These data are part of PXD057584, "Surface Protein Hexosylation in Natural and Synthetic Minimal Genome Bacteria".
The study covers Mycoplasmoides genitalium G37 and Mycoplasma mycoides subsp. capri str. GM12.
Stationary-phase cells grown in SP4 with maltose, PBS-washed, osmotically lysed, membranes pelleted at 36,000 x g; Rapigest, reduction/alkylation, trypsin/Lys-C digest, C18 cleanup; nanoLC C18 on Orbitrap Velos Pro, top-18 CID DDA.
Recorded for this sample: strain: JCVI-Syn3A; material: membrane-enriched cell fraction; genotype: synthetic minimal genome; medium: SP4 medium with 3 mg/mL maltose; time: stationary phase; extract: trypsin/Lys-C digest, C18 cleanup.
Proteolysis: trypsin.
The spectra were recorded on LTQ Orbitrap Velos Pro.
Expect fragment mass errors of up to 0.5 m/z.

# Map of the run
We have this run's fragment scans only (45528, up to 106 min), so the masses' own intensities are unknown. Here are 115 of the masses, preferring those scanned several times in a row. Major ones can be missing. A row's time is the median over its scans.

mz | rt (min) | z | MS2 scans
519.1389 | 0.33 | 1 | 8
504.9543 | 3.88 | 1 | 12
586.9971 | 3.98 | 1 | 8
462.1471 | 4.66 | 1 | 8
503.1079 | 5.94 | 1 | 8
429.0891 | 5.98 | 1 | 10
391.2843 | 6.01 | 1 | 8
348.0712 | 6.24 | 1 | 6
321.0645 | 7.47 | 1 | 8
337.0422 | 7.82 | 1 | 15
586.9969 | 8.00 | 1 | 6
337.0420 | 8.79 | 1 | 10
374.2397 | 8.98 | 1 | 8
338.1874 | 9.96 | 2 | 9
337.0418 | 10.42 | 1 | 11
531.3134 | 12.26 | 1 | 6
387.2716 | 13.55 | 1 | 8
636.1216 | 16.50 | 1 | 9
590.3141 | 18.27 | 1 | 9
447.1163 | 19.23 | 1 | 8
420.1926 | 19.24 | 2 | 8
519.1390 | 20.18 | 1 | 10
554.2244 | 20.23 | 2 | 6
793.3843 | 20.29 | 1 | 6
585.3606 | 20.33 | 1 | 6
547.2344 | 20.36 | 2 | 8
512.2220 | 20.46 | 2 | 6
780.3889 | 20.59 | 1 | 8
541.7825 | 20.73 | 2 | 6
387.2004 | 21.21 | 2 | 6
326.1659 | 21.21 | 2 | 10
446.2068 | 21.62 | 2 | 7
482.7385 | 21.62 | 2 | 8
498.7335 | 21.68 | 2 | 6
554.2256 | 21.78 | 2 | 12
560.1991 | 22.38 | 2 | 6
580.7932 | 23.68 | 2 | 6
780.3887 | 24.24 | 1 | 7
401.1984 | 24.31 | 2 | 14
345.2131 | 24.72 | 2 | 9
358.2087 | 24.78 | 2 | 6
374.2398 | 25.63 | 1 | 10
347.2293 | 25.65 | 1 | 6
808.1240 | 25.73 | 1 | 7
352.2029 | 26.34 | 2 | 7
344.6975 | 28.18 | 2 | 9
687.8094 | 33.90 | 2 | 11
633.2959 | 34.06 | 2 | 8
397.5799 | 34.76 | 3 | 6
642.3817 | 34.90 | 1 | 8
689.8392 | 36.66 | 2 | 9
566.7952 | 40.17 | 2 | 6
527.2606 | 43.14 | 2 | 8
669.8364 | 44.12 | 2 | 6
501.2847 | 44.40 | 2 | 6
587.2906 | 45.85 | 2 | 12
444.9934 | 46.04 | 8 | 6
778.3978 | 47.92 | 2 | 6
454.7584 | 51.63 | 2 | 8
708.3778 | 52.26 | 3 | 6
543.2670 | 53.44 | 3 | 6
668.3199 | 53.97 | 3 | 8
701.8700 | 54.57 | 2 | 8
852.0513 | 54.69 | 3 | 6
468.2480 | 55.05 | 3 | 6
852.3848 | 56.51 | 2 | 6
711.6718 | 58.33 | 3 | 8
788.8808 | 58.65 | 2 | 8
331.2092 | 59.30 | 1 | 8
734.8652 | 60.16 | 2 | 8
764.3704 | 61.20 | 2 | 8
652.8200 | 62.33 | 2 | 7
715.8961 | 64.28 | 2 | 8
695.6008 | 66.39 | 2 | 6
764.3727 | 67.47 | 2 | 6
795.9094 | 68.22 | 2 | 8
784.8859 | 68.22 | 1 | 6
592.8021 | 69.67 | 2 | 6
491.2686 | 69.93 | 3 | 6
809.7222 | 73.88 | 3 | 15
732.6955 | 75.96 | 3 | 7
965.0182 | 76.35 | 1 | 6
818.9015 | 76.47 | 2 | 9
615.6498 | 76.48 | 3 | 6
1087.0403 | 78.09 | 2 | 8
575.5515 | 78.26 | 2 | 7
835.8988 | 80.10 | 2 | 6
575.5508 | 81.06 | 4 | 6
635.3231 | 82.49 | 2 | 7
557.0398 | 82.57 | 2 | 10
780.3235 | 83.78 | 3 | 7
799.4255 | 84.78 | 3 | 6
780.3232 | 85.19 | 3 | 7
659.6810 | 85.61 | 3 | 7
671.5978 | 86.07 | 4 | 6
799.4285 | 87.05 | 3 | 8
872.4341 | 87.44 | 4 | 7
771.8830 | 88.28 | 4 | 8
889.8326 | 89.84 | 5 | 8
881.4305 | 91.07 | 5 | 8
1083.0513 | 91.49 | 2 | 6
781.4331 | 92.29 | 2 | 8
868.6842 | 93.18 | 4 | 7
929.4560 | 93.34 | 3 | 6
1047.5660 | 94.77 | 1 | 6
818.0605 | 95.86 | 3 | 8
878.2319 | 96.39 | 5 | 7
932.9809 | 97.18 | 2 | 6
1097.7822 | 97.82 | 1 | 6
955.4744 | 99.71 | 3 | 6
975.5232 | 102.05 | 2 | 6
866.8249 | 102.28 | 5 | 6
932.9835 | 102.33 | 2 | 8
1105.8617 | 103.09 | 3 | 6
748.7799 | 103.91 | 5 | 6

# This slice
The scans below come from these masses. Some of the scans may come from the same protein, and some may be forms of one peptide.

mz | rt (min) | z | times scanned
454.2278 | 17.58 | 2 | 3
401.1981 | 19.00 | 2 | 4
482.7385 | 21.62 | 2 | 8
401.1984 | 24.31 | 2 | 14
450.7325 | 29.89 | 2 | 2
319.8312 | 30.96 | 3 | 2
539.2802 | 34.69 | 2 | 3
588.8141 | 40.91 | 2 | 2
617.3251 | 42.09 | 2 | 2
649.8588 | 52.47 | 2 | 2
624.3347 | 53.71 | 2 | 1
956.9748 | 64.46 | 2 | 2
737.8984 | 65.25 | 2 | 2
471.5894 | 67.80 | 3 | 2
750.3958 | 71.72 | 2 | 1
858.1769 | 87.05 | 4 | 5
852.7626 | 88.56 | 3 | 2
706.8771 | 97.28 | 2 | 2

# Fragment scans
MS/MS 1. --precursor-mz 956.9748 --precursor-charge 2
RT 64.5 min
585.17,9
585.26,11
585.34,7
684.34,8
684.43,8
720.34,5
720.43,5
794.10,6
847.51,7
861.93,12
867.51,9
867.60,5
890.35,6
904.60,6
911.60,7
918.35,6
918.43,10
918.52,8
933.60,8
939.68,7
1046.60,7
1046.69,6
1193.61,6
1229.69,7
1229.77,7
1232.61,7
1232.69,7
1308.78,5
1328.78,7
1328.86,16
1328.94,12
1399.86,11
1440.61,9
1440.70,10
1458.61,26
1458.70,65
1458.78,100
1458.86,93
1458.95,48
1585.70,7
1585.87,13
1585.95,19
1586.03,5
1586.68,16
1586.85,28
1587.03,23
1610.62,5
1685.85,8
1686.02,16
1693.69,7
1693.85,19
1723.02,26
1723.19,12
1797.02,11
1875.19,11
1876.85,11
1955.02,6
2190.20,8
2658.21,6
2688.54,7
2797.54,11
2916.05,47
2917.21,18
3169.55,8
Peptide matches: {"LNVKPESVQAYVAGEHGD": "99%"}
Source protein: L-lactate dehydrogenase (ldh, P62054, Mycoplasma mycoides)
Ions assigned: y6 (585.26), y7 (684.43), y8 (847.51), y9 (918.43), y10 (1046.60), y12 (1232.69), y14 (1458.78), y15 (1586.85), y15^2 (794.10), y16 (1686.02), b8 (867.51), b11 (1229.77), b12 (1328.86), b13 (1399.86), b15 (1585.95), b16 (1723.02), b16^2 (861.93), y14-H2O (1440.70)

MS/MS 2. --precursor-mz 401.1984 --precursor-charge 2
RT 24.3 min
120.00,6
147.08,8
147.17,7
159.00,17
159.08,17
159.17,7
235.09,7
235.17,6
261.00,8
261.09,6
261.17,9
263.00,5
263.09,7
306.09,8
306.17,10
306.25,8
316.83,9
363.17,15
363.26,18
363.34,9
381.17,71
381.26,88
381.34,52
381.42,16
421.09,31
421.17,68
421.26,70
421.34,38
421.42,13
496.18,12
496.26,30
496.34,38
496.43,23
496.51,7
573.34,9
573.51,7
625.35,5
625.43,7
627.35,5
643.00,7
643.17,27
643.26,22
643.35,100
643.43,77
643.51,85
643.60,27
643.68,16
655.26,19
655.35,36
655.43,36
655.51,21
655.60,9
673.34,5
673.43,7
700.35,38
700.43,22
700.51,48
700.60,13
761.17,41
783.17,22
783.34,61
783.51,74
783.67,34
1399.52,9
Peptide matches: {"TGFDPHK": "99%"}
Source protein: L-lactate dehydrogenase (ldh, P62054, Mycoplasma mycoides)
Ions assigned: y1 (147.08), y3 (381.26), y4 (496.34), y5 (643.35), y6 (700.51), b2 (159.00), b3 (306.17), b4 (421.26), b6 (655.35), y3-H2O (363.26), y5-H2O (625.43), a6 (627.35), imm F (120.00)

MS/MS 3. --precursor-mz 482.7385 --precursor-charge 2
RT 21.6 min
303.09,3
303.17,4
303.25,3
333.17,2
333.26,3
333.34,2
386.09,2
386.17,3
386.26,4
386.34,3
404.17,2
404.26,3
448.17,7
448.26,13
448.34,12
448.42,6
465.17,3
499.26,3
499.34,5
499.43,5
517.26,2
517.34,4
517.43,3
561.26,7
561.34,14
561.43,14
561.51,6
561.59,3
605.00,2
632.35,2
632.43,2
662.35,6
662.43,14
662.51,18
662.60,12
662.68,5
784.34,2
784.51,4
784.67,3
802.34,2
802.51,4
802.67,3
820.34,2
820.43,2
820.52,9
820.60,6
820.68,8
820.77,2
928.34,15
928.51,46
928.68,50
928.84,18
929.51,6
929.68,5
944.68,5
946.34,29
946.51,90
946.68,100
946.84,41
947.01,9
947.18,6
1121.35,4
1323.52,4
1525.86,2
Peptide matches: {"GSGTTLDSAR": "85%"}
Source protein: L-lactate dehydrogenase (ldh, P62054, Mycoplasma mycoides)
Ions assigned: y3 (333.26), y4 (448.26), y5 (561.34), y6 (662.51), y8 (820.52), b4 (303.17), b5 (404.26), b6 (517.34), b7 (632.35), y8-H2O (802.51), b5-H2O (386.26), b6-H2O (499.34)

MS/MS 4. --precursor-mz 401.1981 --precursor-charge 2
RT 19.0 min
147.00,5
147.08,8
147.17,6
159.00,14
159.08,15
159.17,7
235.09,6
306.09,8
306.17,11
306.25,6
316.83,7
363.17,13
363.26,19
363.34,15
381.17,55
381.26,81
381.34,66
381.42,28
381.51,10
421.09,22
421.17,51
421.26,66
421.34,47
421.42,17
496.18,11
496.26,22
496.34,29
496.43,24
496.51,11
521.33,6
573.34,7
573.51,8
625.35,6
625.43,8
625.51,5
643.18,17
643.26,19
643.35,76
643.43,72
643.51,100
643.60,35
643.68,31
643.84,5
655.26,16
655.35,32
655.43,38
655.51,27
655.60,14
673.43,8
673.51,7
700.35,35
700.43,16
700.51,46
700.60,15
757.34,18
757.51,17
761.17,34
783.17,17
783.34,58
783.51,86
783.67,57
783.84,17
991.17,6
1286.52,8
The same precursor as scan 2, but 5 min earlier. Shared peaks include that scan's b3, b4, b6, y1, y3, y4, y5 and y6.
Peptide matches: {"TGFDPHK": "80%"}
Source protein: L-lactate dehydrogenase (ldh, P62054, Mycoplasma mycoides), if the peptide is right
Ions assigned: y1 (147.08), y3 (381.26), y4 (496.34), y5 (643.51), y6 (700.51), b2 (159.08), b3 (306.17), b4 (421.26), b6 (655.43), y3-H2O (363.26), y5-H2O (625.43)

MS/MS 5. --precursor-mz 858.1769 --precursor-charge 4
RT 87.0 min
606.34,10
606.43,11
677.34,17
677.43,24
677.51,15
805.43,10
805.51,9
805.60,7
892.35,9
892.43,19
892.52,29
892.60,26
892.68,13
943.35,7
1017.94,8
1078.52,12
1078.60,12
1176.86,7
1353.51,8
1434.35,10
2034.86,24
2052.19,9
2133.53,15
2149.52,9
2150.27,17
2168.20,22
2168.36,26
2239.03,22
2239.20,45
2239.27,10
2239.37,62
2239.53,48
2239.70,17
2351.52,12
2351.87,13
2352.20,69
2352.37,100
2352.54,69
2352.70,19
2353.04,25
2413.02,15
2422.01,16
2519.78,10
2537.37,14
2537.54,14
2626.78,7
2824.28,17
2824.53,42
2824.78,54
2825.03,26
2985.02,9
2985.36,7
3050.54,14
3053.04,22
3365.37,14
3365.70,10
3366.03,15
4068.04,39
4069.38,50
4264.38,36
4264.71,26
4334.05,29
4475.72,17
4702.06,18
Peptide matches: {"LNVKPESVQAYVAGEHGDSSVAIWSQANIM[Oxidation]GR": "90%"}
Source protein: L-lactate dehydrogenase (ldh, P62054, Mycoplasma mycoides)
Ions assigned: y5 (606.43), y6 (677.43), y7 (805.43), y8 (892.52), y9 (1078.52), b21 (2168.36), b22 (2239.37), b23 (2352.37), b23^2 (1176.86), b27 (2824.78), b29^3 (1017.94), b20-NH3 (2052.19), b21-H2O (2150.27)

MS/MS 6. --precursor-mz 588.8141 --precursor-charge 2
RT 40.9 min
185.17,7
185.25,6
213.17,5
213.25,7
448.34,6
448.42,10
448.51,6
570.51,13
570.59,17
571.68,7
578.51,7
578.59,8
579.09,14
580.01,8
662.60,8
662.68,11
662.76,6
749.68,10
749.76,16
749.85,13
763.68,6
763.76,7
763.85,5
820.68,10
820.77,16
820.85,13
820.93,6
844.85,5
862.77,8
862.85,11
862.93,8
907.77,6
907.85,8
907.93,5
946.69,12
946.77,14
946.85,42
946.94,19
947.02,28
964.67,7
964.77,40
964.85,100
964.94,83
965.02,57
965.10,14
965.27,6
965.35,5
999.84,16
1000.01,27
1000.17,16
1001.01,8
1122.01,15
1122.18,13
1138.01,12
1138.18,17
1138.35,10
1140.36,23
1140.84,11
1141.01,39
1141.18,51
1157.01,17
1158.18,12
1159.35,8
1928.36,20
Compared with scan 3, this peptide measures about 212.15 Da heavier. The peaks in common include that scan's y4, y6 and y8. Moved by the same mass: scan 3's b7 to 844.85 (b9 here).
Peptide matches: {"VIGSGTTLDSAR": "90%"}
Source protein: L-lactate dehydrogenase (ldh, P62054, Mycoplasma mycoides)
Ions assigned: y4 (448.42), y6 (662.68), y7 (763.76), y8 (820.77), y9 (907.85), y10 (964.85), b2 (213.25), b9 (844.85), y10-H2O (946.77)

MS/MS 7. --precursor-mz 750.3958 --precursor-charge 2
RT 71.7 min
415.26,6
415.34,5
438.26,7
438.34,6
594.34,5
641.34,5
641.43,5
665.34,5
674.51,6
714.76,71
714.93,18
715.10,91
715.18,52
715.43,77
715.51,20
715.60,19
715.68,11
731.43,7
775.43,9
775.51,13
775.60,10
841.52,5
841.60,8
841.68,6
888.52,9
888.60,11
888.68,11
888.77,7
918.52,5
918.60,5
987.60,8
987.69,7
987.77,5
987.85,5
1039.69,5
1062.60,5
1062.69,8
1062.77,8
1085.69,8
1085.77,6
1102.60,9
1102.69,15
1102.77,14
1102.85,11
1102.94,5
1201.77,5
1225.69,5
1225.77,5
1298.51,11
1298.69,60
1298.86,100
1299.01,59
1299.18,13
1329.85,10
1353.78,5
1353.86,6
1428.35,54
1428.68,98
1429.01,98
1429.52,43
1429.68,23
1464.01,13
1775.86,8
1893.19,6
Peptide matches: {"SNPVDVITHVYQK": "90%"}
Source protein: L-lactate dehydrogenase (ldh, P62054, Mycoplasma mycoides)
Ions assigned: y3 (438.26), y5 (674.51), y6 (775.51), y7 (888.60), y8 (987.60), y9 (1102.69), y10 (1201.77), y11 (1298.86), b10 (1062.69), b11 (1225.77), b12 (1353.86), y9-NH3 (1085.69), b6-H2O (594.34)

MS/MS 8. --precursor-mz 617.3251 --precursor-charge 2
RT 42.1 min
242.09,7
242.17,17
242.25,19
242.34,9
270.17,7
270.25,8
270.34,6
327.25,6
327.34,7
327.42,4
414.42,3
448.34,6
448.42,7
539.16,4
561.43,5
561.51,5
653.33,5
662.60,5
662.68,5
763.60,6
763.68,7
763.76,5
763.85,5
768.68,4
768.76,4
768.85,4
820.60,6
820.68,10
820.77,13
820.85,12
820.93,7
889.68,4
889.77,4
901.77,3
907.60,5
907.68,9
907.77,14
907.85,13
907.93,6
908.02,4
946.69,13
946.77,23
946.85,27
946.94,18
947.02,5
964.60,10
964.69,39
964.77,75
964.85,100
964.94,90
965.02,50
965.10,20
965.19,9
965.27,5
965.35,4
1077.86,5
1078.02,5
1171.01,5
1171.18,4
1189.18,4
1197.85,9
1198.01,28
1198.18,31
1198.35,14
Peptide matches: {"[Carbamidomethyl]-VIGSGTTLDSAR": "35%"}
Source protein: L-lactate dehydrogenase (ldh, P62054, Mycoplasma mycoides), if the peptide is right
Ions assigned: y4 (448.42), y5 (561.43), y6 (662.60), y7 (763.68), y8 (820.77), y9 (907.77), y10 (964.85), y11 (1077.86), b2 (270.25), b3 (327.34), b4 (414.42), b9 (901.77), y9-H2O (889.68), y10-H2O (946.85), b8-H2O (768.76), a2 (242.25)

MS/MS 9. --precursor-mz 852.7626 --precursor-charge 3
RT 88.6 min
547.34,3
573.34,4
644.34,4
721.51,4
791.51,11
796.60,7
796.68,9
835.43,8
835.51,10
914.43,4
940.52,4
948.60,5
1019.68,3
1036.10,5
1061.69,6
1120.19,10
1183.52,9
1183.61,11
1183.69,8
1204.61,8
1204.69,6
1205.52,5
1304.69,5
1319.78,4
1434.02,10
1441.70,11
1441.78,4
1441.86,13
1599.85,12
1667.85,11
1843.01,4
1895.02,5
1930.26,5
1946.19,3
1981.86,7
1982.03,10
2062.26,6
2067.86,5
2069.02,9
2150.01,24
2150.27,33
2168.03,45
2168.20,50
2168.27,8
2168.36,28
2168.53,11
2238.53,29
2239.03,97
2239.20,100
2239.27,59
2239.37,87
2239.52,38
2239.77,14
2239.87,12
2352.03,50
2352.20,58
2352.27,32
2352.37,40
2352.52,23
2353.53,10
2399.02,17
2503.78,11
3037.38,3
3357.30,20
Peptide matches: no peptide assigned

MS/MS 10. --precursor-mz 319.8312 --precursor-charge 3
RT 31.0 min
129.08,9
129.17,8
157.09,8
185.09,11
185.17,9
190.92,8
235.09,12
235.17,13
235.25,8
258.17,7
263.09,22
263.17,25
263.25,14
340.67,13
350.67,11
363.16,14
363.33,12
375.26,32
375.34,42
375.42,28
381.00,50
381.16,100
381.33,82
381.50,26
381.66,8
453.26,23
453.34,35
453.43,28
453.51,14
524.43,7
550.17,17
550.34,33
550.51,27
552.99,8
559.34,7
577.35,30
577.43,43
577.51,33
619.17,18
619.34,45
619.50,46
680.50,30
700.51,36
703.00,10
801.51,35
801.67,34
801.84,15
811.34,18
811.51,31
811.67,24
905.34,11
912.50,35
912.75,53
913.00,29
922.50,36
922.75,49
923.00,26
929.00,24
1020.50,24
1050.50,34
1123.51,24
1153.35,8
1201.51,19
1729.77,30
Peptide matches: {"[Carbamidomethyl]-VTGFDPHK": "30%"}
Source protein: L-lactate dehydrogenase (ldh, P62054, Mycoplasma mycoides), if the peptide is right
Ions assigned: y3 (381.16), y6 (700.51), y6^2 (350.67), y7 (801.51), b1 (157.09), b2 (258.17), b5 (577.43), b7 (811.51), y3-H2O (363.33), b5-H2O (559.34), a1 or y1-H2O (129.08)

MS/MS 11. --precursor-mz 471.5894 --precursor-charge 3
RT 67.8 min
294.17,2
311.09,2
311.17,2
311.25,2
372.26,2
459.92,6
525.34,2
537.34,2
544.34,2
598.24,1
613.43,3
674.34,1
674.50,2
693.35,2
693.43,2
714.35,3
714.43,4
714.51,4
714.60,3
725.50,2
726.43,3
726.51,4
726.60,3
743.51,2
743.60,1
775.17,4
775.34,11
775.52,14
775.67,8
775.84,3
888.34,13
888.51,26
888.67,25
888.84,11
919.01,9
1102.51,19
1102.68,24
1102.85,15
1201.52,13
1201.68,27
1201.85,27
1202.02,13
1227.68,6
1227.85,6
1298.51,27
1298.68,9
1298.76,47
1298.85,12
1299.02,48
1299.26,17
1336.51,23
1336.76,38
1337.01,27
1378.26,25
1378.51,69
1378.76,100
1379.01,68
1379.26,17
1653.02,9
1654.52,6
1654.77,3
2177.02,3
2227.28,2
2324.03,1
Compared with scan 7, the neutral mass is about 87.03 Da lighter. Shared peaks include scan 7's y5, y6, y7, y9, y10 and y11.
Peptide matches: {"NPVDVITHVYQK": "80%"}
Source protein: L-lactate dehydrogenase (ldh, P62054, Mycoplasma mycoides), if the peptide is right
Ions assigned: y4 (537.34), y5 (674.50), y6 (775.52), y7 (888.51), y9 (1102.68), y10 (1201.85), y11 (1299.02), b3 (311.17), b5 (525.34)

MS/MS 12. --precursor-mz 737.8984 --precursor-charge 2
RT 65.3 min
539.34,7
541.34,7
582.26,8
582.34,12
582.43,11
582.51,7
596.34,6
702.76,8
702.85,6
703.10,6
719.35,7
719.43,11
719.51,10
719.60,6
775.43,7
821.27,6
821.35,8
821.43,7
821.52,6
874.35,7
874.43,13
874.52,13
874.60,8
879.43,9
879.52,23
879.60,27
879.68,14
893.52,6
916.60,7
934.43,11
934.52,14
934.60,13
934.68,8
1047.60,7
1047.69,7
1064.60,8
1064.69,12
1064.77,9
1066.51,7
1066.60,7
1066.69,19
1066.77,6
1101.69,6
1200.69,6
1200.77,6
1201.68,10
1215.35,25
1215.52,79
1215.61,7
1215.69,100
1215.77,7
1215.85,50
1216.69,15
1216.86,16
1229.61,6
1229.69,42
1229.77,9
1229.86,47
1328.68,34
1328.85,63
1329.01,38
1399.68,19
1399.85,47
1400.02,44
Peptide matches: no reliable match

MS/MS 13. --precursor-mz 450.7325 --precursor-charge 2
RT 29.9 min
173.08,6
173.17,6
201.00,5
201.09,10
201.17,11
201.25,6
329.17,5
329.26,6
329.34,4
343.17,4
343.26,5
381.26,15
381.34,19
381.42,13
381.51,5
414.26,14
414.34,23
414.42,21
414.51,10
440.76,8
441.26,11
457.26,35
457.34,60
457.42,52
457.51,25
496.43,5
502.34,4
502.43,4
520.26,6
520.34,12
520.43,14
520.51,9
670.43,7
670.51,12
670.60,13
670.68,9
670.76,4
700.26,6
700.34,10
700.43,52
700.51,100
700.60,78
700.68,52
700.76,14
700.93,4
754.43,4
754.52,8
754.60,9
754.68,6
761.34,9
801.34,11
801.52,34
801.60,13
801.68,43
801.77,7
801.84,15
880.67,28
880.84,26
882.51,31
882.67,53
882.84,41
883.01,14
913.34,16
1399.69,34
Compared with scan 2, this peptide measures about 99.07 Da heavier. Shared peaks include scan 2's y3, y4 and y6. Moved by the same mass: scan 2's b4 to 520.43 (b5 here), b6 to 754.60 (b7 here).
Peptide matches: {"VTGFDPHK": "90%"}
Source protein: L-lactate dehydrogenase (ldh, P62054, Mycoplasma mycoides)
Ions assigned: y3 (381.34), y4 (496.43), y6 (700.51), y7 (801.68), b2 (201.17), b5 (520.43), b7 (754.60), b5-H2O (502.34), a2 (173.17)

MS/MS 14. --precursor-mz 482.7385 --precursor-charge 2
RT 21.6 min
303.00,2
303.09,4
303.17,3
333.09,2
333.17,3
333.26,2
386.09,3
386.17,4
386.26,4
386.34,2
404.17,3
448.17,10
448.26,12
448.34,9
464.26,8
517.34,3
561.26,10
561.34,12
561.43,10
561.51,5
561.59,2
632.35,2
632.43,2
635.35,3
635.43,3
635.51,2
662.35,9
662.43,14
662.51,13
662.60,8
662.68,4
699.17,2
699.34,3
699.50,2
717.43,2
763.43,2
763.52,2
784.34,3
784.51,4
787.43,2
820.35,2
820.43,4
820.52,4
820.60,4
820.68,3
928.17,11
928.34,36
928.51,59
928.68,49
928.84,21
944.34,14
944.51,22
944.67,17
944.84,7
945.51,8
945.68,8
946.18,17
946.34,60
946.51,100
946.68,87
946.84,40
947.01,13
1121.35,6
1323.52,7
The same precursor as scan 3 and at about the same time. Shared peaks include scan 3's b5, b6, b7, y3, y4, y5, y6 and y8.
Peptide matches: {"GSGTTLDSAR": "90%"}
Source protein: L-lactate dehydrogenase (ldh, P62054, Mycoplasma mycoides)
Ions assigned: y3 (333.17), y4 (448.26), y5 (561.34), y6 (662.43), y7 (763.43), y8 (820.52), b4 (303.09), b5 (404.17), b6 (517.34), b7 (632.43), b5-H2O (386.17)

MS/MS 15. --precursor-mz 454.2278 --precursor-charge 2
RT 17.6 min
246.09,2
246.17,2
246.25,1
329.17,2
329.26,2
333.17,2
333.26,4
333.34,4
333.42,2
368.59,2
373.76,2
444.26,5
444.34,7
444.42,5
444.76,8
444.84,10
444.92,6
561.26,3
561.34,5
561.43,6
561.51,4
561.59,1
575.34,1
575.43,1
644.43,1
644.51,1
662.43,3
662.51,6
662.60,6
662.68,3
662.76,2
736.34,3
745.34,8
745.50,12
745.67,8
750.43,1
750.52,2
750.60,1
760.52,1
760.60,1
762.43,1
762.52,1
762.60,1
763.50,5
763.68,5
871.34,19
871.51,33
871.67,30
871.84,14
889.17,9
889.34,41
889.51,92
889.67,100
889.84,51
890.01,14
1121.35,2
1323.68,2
Relative to scan 3, this peptide measures about 57.02 Da lighter. Recurring here: scan 3's y3 and y5. Shifted by that mass: scan 3's b7 to 575.43 (b6 here), y8 to 763.50 (y7 here).
Peptide matches: {"SGTTLDSAR": "70%"}
Source protein: L-lactate dehydrogenase (ldh, P62054, Mycoplasma mycoides), if the peptide is right
Ions assigned: y3 (333.26), y5 (561.43), y7 (763.50), b6 (575.43), y7-H2O (745.50)

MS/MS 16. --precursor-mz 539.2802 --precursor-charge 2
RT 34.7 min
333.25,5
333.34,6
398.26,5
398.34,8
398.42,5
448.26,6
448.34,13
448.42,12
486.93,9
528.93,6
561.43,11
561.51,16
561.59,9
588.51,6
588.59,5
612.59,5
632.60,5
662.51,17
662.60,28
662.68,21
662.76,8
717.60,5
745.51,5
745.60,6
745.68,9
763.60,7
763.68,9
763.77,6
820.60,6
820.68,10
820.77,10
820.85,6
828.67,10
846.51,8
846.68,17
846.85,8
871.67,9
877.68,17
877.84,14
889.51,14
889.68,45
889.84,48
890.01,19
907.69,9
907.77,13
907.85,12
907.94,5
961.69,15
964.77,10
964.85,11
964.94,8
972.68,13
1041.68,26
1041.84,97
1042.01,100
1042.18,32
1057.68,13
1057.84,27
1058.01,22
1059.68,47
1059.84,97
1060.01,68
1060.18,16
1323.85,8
Relative to scan 6, this peptide measures about 99.07 Da lighter. Shared peaks include that scan's y4, y6, y7, y8, y9 and y10. Moved by the same mass: scan 6's b9 to 745.68 (b8 here).
Peptide matches: {"IGSGTTLDSAR": "90%"}
Source protein: L-lactate dehydrogenase (ldh, P62054, Mycoplasma mycoides)
Ions assigned: y3 (333.34), y4 (448.34), y5 (561.51), y6 (662.60), y7 (763.68), y8 (820.68), y9 (907.77), y10 (964.85), b8 (745.68), b5-H2O (398.34), b7-H2O (612.59), a8 (717.60)

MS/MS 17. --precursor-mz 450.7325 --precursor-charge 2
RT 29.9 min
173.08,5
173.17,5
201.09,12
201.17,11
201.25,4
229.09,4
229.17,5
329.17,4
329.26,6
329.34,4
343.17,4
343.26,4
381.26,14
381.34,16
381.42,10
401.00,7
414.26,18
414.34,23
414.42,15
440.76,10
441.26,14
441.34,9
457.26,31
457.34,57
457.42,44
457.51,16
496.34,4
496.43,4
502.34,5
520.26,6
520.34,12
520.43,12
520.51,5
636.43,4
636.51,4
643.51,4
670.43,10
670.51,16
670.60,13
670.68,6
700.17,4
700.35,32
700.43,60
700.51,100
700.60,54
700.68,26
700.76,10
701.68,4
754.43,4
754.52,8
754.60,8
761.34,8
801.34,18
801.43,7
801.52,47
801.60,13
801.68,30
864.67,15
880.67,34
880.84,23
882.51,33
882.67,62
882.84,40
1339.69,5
The same precursor as scan 13 and at about the same time. The peaks in common include that scan's b2, b5, b7, y3, y4, y6 and y7.
Peptide matches: {"VTGFDPHK": "90%"}
Source protein: L-lactate dehydrogenase (ldh, P62054, Mycoplasma mycoides)
Ions assigned: y3 (381.34), y4 (496.34), y5 (643.51), y6 (700.51), y7 (801.52), b2 (201.09), b5 (520.43), b7 (754.52), b5-H2O (502.34), a2 (173.17)

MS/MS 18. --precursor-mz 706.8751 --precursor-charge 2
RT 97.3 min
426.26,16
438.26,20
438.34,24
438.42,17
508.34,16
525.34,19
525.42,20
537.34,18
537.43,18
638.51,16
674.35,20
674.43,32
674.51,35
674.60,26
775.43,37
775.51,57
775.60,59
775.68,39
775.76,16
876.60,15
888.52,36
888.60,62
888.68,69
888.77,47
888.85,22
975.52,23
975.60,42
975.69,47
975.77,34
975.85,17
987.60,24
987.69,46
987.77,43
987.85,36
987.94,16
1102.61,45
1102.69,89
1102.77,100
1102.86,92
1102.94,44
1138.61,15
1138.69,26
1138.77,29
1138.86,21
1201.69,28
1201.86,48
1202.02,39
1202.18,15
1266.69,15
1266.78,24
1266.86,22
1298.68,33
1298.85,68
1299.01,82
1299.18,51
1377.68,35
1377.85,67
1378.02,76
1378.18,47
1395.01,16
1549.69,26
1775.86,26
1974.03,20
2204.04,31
Compared with scan 7, this peptide measures about 87.04 Da lighter. Shared peaks include that scan's y3, y5, y6, y7, y8, y9, y10 and y11. Shifted by that mass: that scan's b10 to 975.69 (b9 here), b11 to 1138.77 (b10 here), b12 to 1266.78 (b11 here).
Peptide matches: {"NPVDVITHVYQK": "90%"}
Source protein: L-lactate dehydrogenase (ldh, P62054, Mycoplasma mycoides)
Ions assigned: y3 (438.34), y4 (537.43), y5 (674.51), y6 (775.60), y7 (888.68), y8 (987.69), y9 (1102.77), y10 (1201.86), y11 (1299.01), b4 (426.26), b5 (525.42), b6 (638.51), b8 (876.60), b9 (975.69), b10 (1138.77), b11 (1266.78), b5-NH3 (508.34)

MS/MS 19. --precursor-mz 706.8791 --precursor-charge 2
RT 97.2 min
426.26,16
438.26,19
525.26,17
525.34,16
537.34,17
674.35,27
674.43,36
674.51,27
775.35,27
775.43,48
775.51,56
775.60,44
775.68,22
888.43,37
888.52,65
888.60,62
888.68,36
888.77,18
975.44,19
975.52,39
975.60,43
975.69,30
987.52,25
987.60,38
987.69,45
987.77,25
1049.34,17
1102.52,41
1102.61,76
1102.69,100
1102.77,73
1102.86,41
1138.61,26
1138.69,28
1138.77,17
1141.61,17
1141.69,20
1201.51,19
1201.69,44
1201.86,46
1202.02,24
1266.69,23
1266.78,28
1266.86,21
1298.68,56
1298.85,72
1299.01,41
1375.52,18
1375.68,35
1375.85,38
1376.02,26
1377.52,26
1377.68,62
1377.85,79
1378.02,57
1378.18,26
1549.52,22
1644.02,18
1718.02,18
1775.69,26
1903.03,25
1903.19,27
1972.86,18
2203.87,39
Same precursor as scan 18 and at about the same time. Shared peaks include that scan's y4, y5, y6, y7, y8, y9, y10 and y11.
Peptide matches: {"NPVDVITHVYQK": "99%"}
Source protein: L-lactate dehydrogenase (ldh, P62054, Mycoplasma mycoides)
Ions assigned: y3 (438.26), y4 (537.34), y5 (674.43), y6 (775.51), y7 (888.52), y8 (987.69), y9 (1102.69), y10 (1201.86), y11 (1298.85), b4 (426.26), b5 (525.26), b9 (975.60), b10 (1138.69), b11 (1266.78)

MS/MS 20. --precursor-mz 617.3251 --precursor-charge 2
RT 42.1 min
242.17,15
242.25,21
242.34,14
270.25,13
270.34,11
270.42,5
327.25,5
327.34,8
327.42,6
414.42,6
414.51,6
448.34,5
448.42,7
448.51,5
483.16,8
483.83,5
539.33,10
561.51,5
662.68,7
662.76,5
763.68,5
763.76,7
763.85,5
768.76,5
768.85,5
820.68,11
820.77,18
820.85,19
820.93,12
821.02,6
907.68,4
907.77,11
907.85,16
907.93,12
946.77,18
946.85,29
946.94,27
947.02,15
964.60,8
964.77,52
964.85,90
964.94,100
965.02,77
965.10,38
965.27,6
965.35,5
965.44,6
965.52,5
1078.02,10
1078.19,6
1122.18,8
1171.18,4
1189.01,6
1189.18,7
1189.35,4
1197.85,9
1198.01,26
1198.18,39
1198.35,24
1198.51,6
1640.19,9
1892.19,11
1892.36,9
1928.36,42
Peptide matches: {"[Carbamidomethyl]-VIGSGTTLDSAR": "35%"}
Source protein: L-lactate dehydrogenase (ldh, P62054, Mycoplasma mycoides), if the peptide is right
Ions assigned: y4 (448.42), y5 (561.51), y6 (662.68), y7 (763.76), y8 (820.85), y9 (907.85), y10 (964.94), y10^2 (483.16), y11 (1078.02), b2 (270.25), b3 (327.34), b4 (414.42), y10-H2O (946.85), b8-H2O (768.76), a2 (242.34)

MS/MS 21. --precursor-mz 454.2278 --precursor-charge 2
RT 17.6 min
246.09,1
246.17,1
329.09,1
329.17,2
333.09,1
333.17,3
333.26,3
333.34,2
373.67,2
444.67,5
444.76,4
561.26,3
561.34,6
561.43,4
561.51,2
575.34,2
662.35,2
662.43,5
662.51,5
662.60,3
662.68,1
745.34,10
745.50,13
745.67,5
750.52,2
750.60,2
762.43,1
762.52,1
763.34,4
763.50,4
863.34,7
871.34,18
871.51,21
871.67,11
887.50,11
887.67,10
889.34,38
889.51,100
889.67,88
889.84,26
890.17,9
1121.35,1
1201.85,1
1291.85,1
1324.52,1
Compared with scan 3, the neutral mass is about 57.02 Da lighter. Shared peaks include that scan's y3 and y5. Moved by the same mass: that scan's b7 to 575.34 (b6 here), y8 to 763.50 (y7 here).
Peptide matches: {"SGTTLDSAR": "85%"}
Source protein: L-lactate dehydrogenase (ldh, P62054, Mycoplasma mycoides)
Ions assigned: y3 (333.26), y5 (561.34), y7 (763.50), b6 (575.34), y7-H2O (745.50)

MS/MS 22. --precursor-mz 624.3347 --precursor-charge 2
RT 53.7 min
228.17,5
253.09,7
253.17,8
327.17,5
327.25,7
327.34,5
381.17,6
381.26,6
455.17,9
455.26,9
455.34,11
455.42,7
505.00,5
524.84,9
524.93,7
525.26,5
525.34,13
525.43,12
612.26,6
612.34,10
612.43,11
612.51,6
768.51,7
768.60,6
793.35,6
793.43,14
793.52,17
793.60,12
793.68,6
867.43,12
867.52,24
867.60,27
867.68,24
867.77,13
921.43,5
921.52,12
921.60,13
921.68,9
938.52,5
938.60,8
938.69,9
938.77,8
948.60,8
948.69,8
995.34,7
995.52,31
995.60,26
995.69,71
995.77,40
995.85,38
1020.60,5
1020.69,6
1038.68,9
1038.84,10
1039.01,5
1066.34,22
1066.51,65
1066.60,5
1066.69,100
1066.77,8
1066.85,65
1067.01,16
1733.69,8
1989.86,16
Relative to scan 1, the neutral mass is about 665.28 Da lighter. The peaks in common include scan 1's b8. Moved by the same mass: scan 1's y9 to 253.17 (y2 here), y10 to 381.26 (y3 here), y14 to 793.52 (y7 here), y15 to 921.60 (y8 here), y16 to 1020.69 (y9 here).
Peptide matches: {"LNVKPESVQAY": "90%"}
Source protein: L-lactate dehydrogenase (ldh, P62054, Mycoplasma mycoides)
Ions assigned: y2 (253.17), y3 (381.26), y7 (793.52), y8 (921.60), y9 (1020.69), b2 (228.17), b3 (327.25), b4 (455.34), b7 (768.51), b8 (867.60), b9 (995.69), b10 (1066.69), a10 (1038.68)

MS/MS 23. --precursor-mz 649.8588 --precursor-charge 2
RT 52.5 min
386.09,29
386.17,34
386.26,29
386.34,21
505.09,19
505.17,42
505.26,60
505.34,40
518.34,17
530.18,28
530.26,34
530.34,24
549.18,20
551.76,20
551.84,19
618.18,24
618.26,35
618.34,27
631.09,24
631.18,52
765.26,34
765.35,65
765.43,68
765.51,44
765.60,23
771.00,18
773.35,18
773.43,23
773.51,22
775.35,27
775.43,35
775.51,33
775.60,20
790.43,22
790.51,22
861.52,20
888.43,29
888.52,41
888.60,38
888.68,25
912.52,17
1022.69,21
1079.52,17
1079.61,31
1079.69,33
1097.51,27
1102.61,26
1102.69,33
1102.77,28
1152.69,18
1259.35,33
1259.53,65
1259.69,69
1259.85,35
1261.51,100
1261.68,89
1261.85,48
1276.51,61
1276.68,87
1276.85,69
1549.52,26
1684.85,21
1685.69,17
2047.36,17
Against scan 18, this peptide measures about 114.03 Da lighter. Recurring here: that scan's y6, y7 and y9. Moved by the same mass: scan 18's b9 to 861.52 (b8 here), b11 to 1152.69 (b10 here).
Peptide matches: {"PVDVITHVYQK": "60%"}
Source protein: L-lactate dehydrogenase (ldh, P62054, Mycoplasma mycoides), if the peptide is right
Ions assigned: y6 (775.43), y7 (888.52), y9 (1102.69), y9^2 (551.76), b8 (861.52), b10 (1152.69)

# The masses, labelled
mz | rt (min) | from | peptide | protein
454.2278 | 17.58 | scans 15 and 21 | SGTTLDSAR | ldh
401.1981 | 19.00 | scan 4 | TGFDPHK (uncertain) | ldh, if the peptide is right
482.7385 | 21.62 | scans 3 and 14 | GSGTTLDSAR | ldh
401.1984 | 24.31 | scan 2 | TGFDPHK | ldh
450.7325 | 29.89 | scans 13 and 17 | VTGFDPHK | ldh
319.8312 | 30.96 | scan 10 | [Carbamidomethyl]-VTGFDPHK (only a guess) | ldh, if the peptide is right
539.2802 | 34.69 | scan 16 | IGSGTTLDSAR | ldh
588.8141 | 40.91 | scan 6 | VIGSGTTLDSAR | ldh
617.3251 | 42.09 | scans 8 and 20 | [Carbamidomethyl]-VIGSGTTLDSAR (only a guess) | ldh, if the peptide is right
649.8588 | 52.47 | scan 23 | PVDVITHVYQK (uncertain) | ldh, if the peptide is right
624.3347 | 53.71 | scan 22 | LNVKPESVQAY | ldh
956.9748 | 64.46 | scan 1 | LNVKPESVQAYVAGEHGD | ldh
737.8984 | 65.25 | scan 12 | unlabelled | -
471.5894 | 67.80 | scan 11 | NPVDVITHVYQK (uncertain) | ldh, if the peptide is right
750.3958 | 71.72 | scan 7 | SNPVDVITHVYQK | ldh
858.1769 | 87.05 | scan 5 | LNVKPESVQAYVAGEHGDSSVAIWSQANIM[Oxidation]GR | ldh
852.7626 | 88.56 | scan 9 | unlabelled | -
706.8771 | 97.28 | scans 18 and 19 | NPVDVITHVYQK | ldh

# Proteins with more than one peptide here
- Scans 1, 2, 3, 5, 6, 7, 13, 14, 16, 17, 18, 19, 21 and 22: 11 peptides of L-lactate dehydrogenase (ldh, P62054, Mycoplasma mycoides). These scans cover residues 123-155 and 164-195 of its 318 residues. Scans 4, 8, 10, 11, 15, 20 and 23 may belong here too.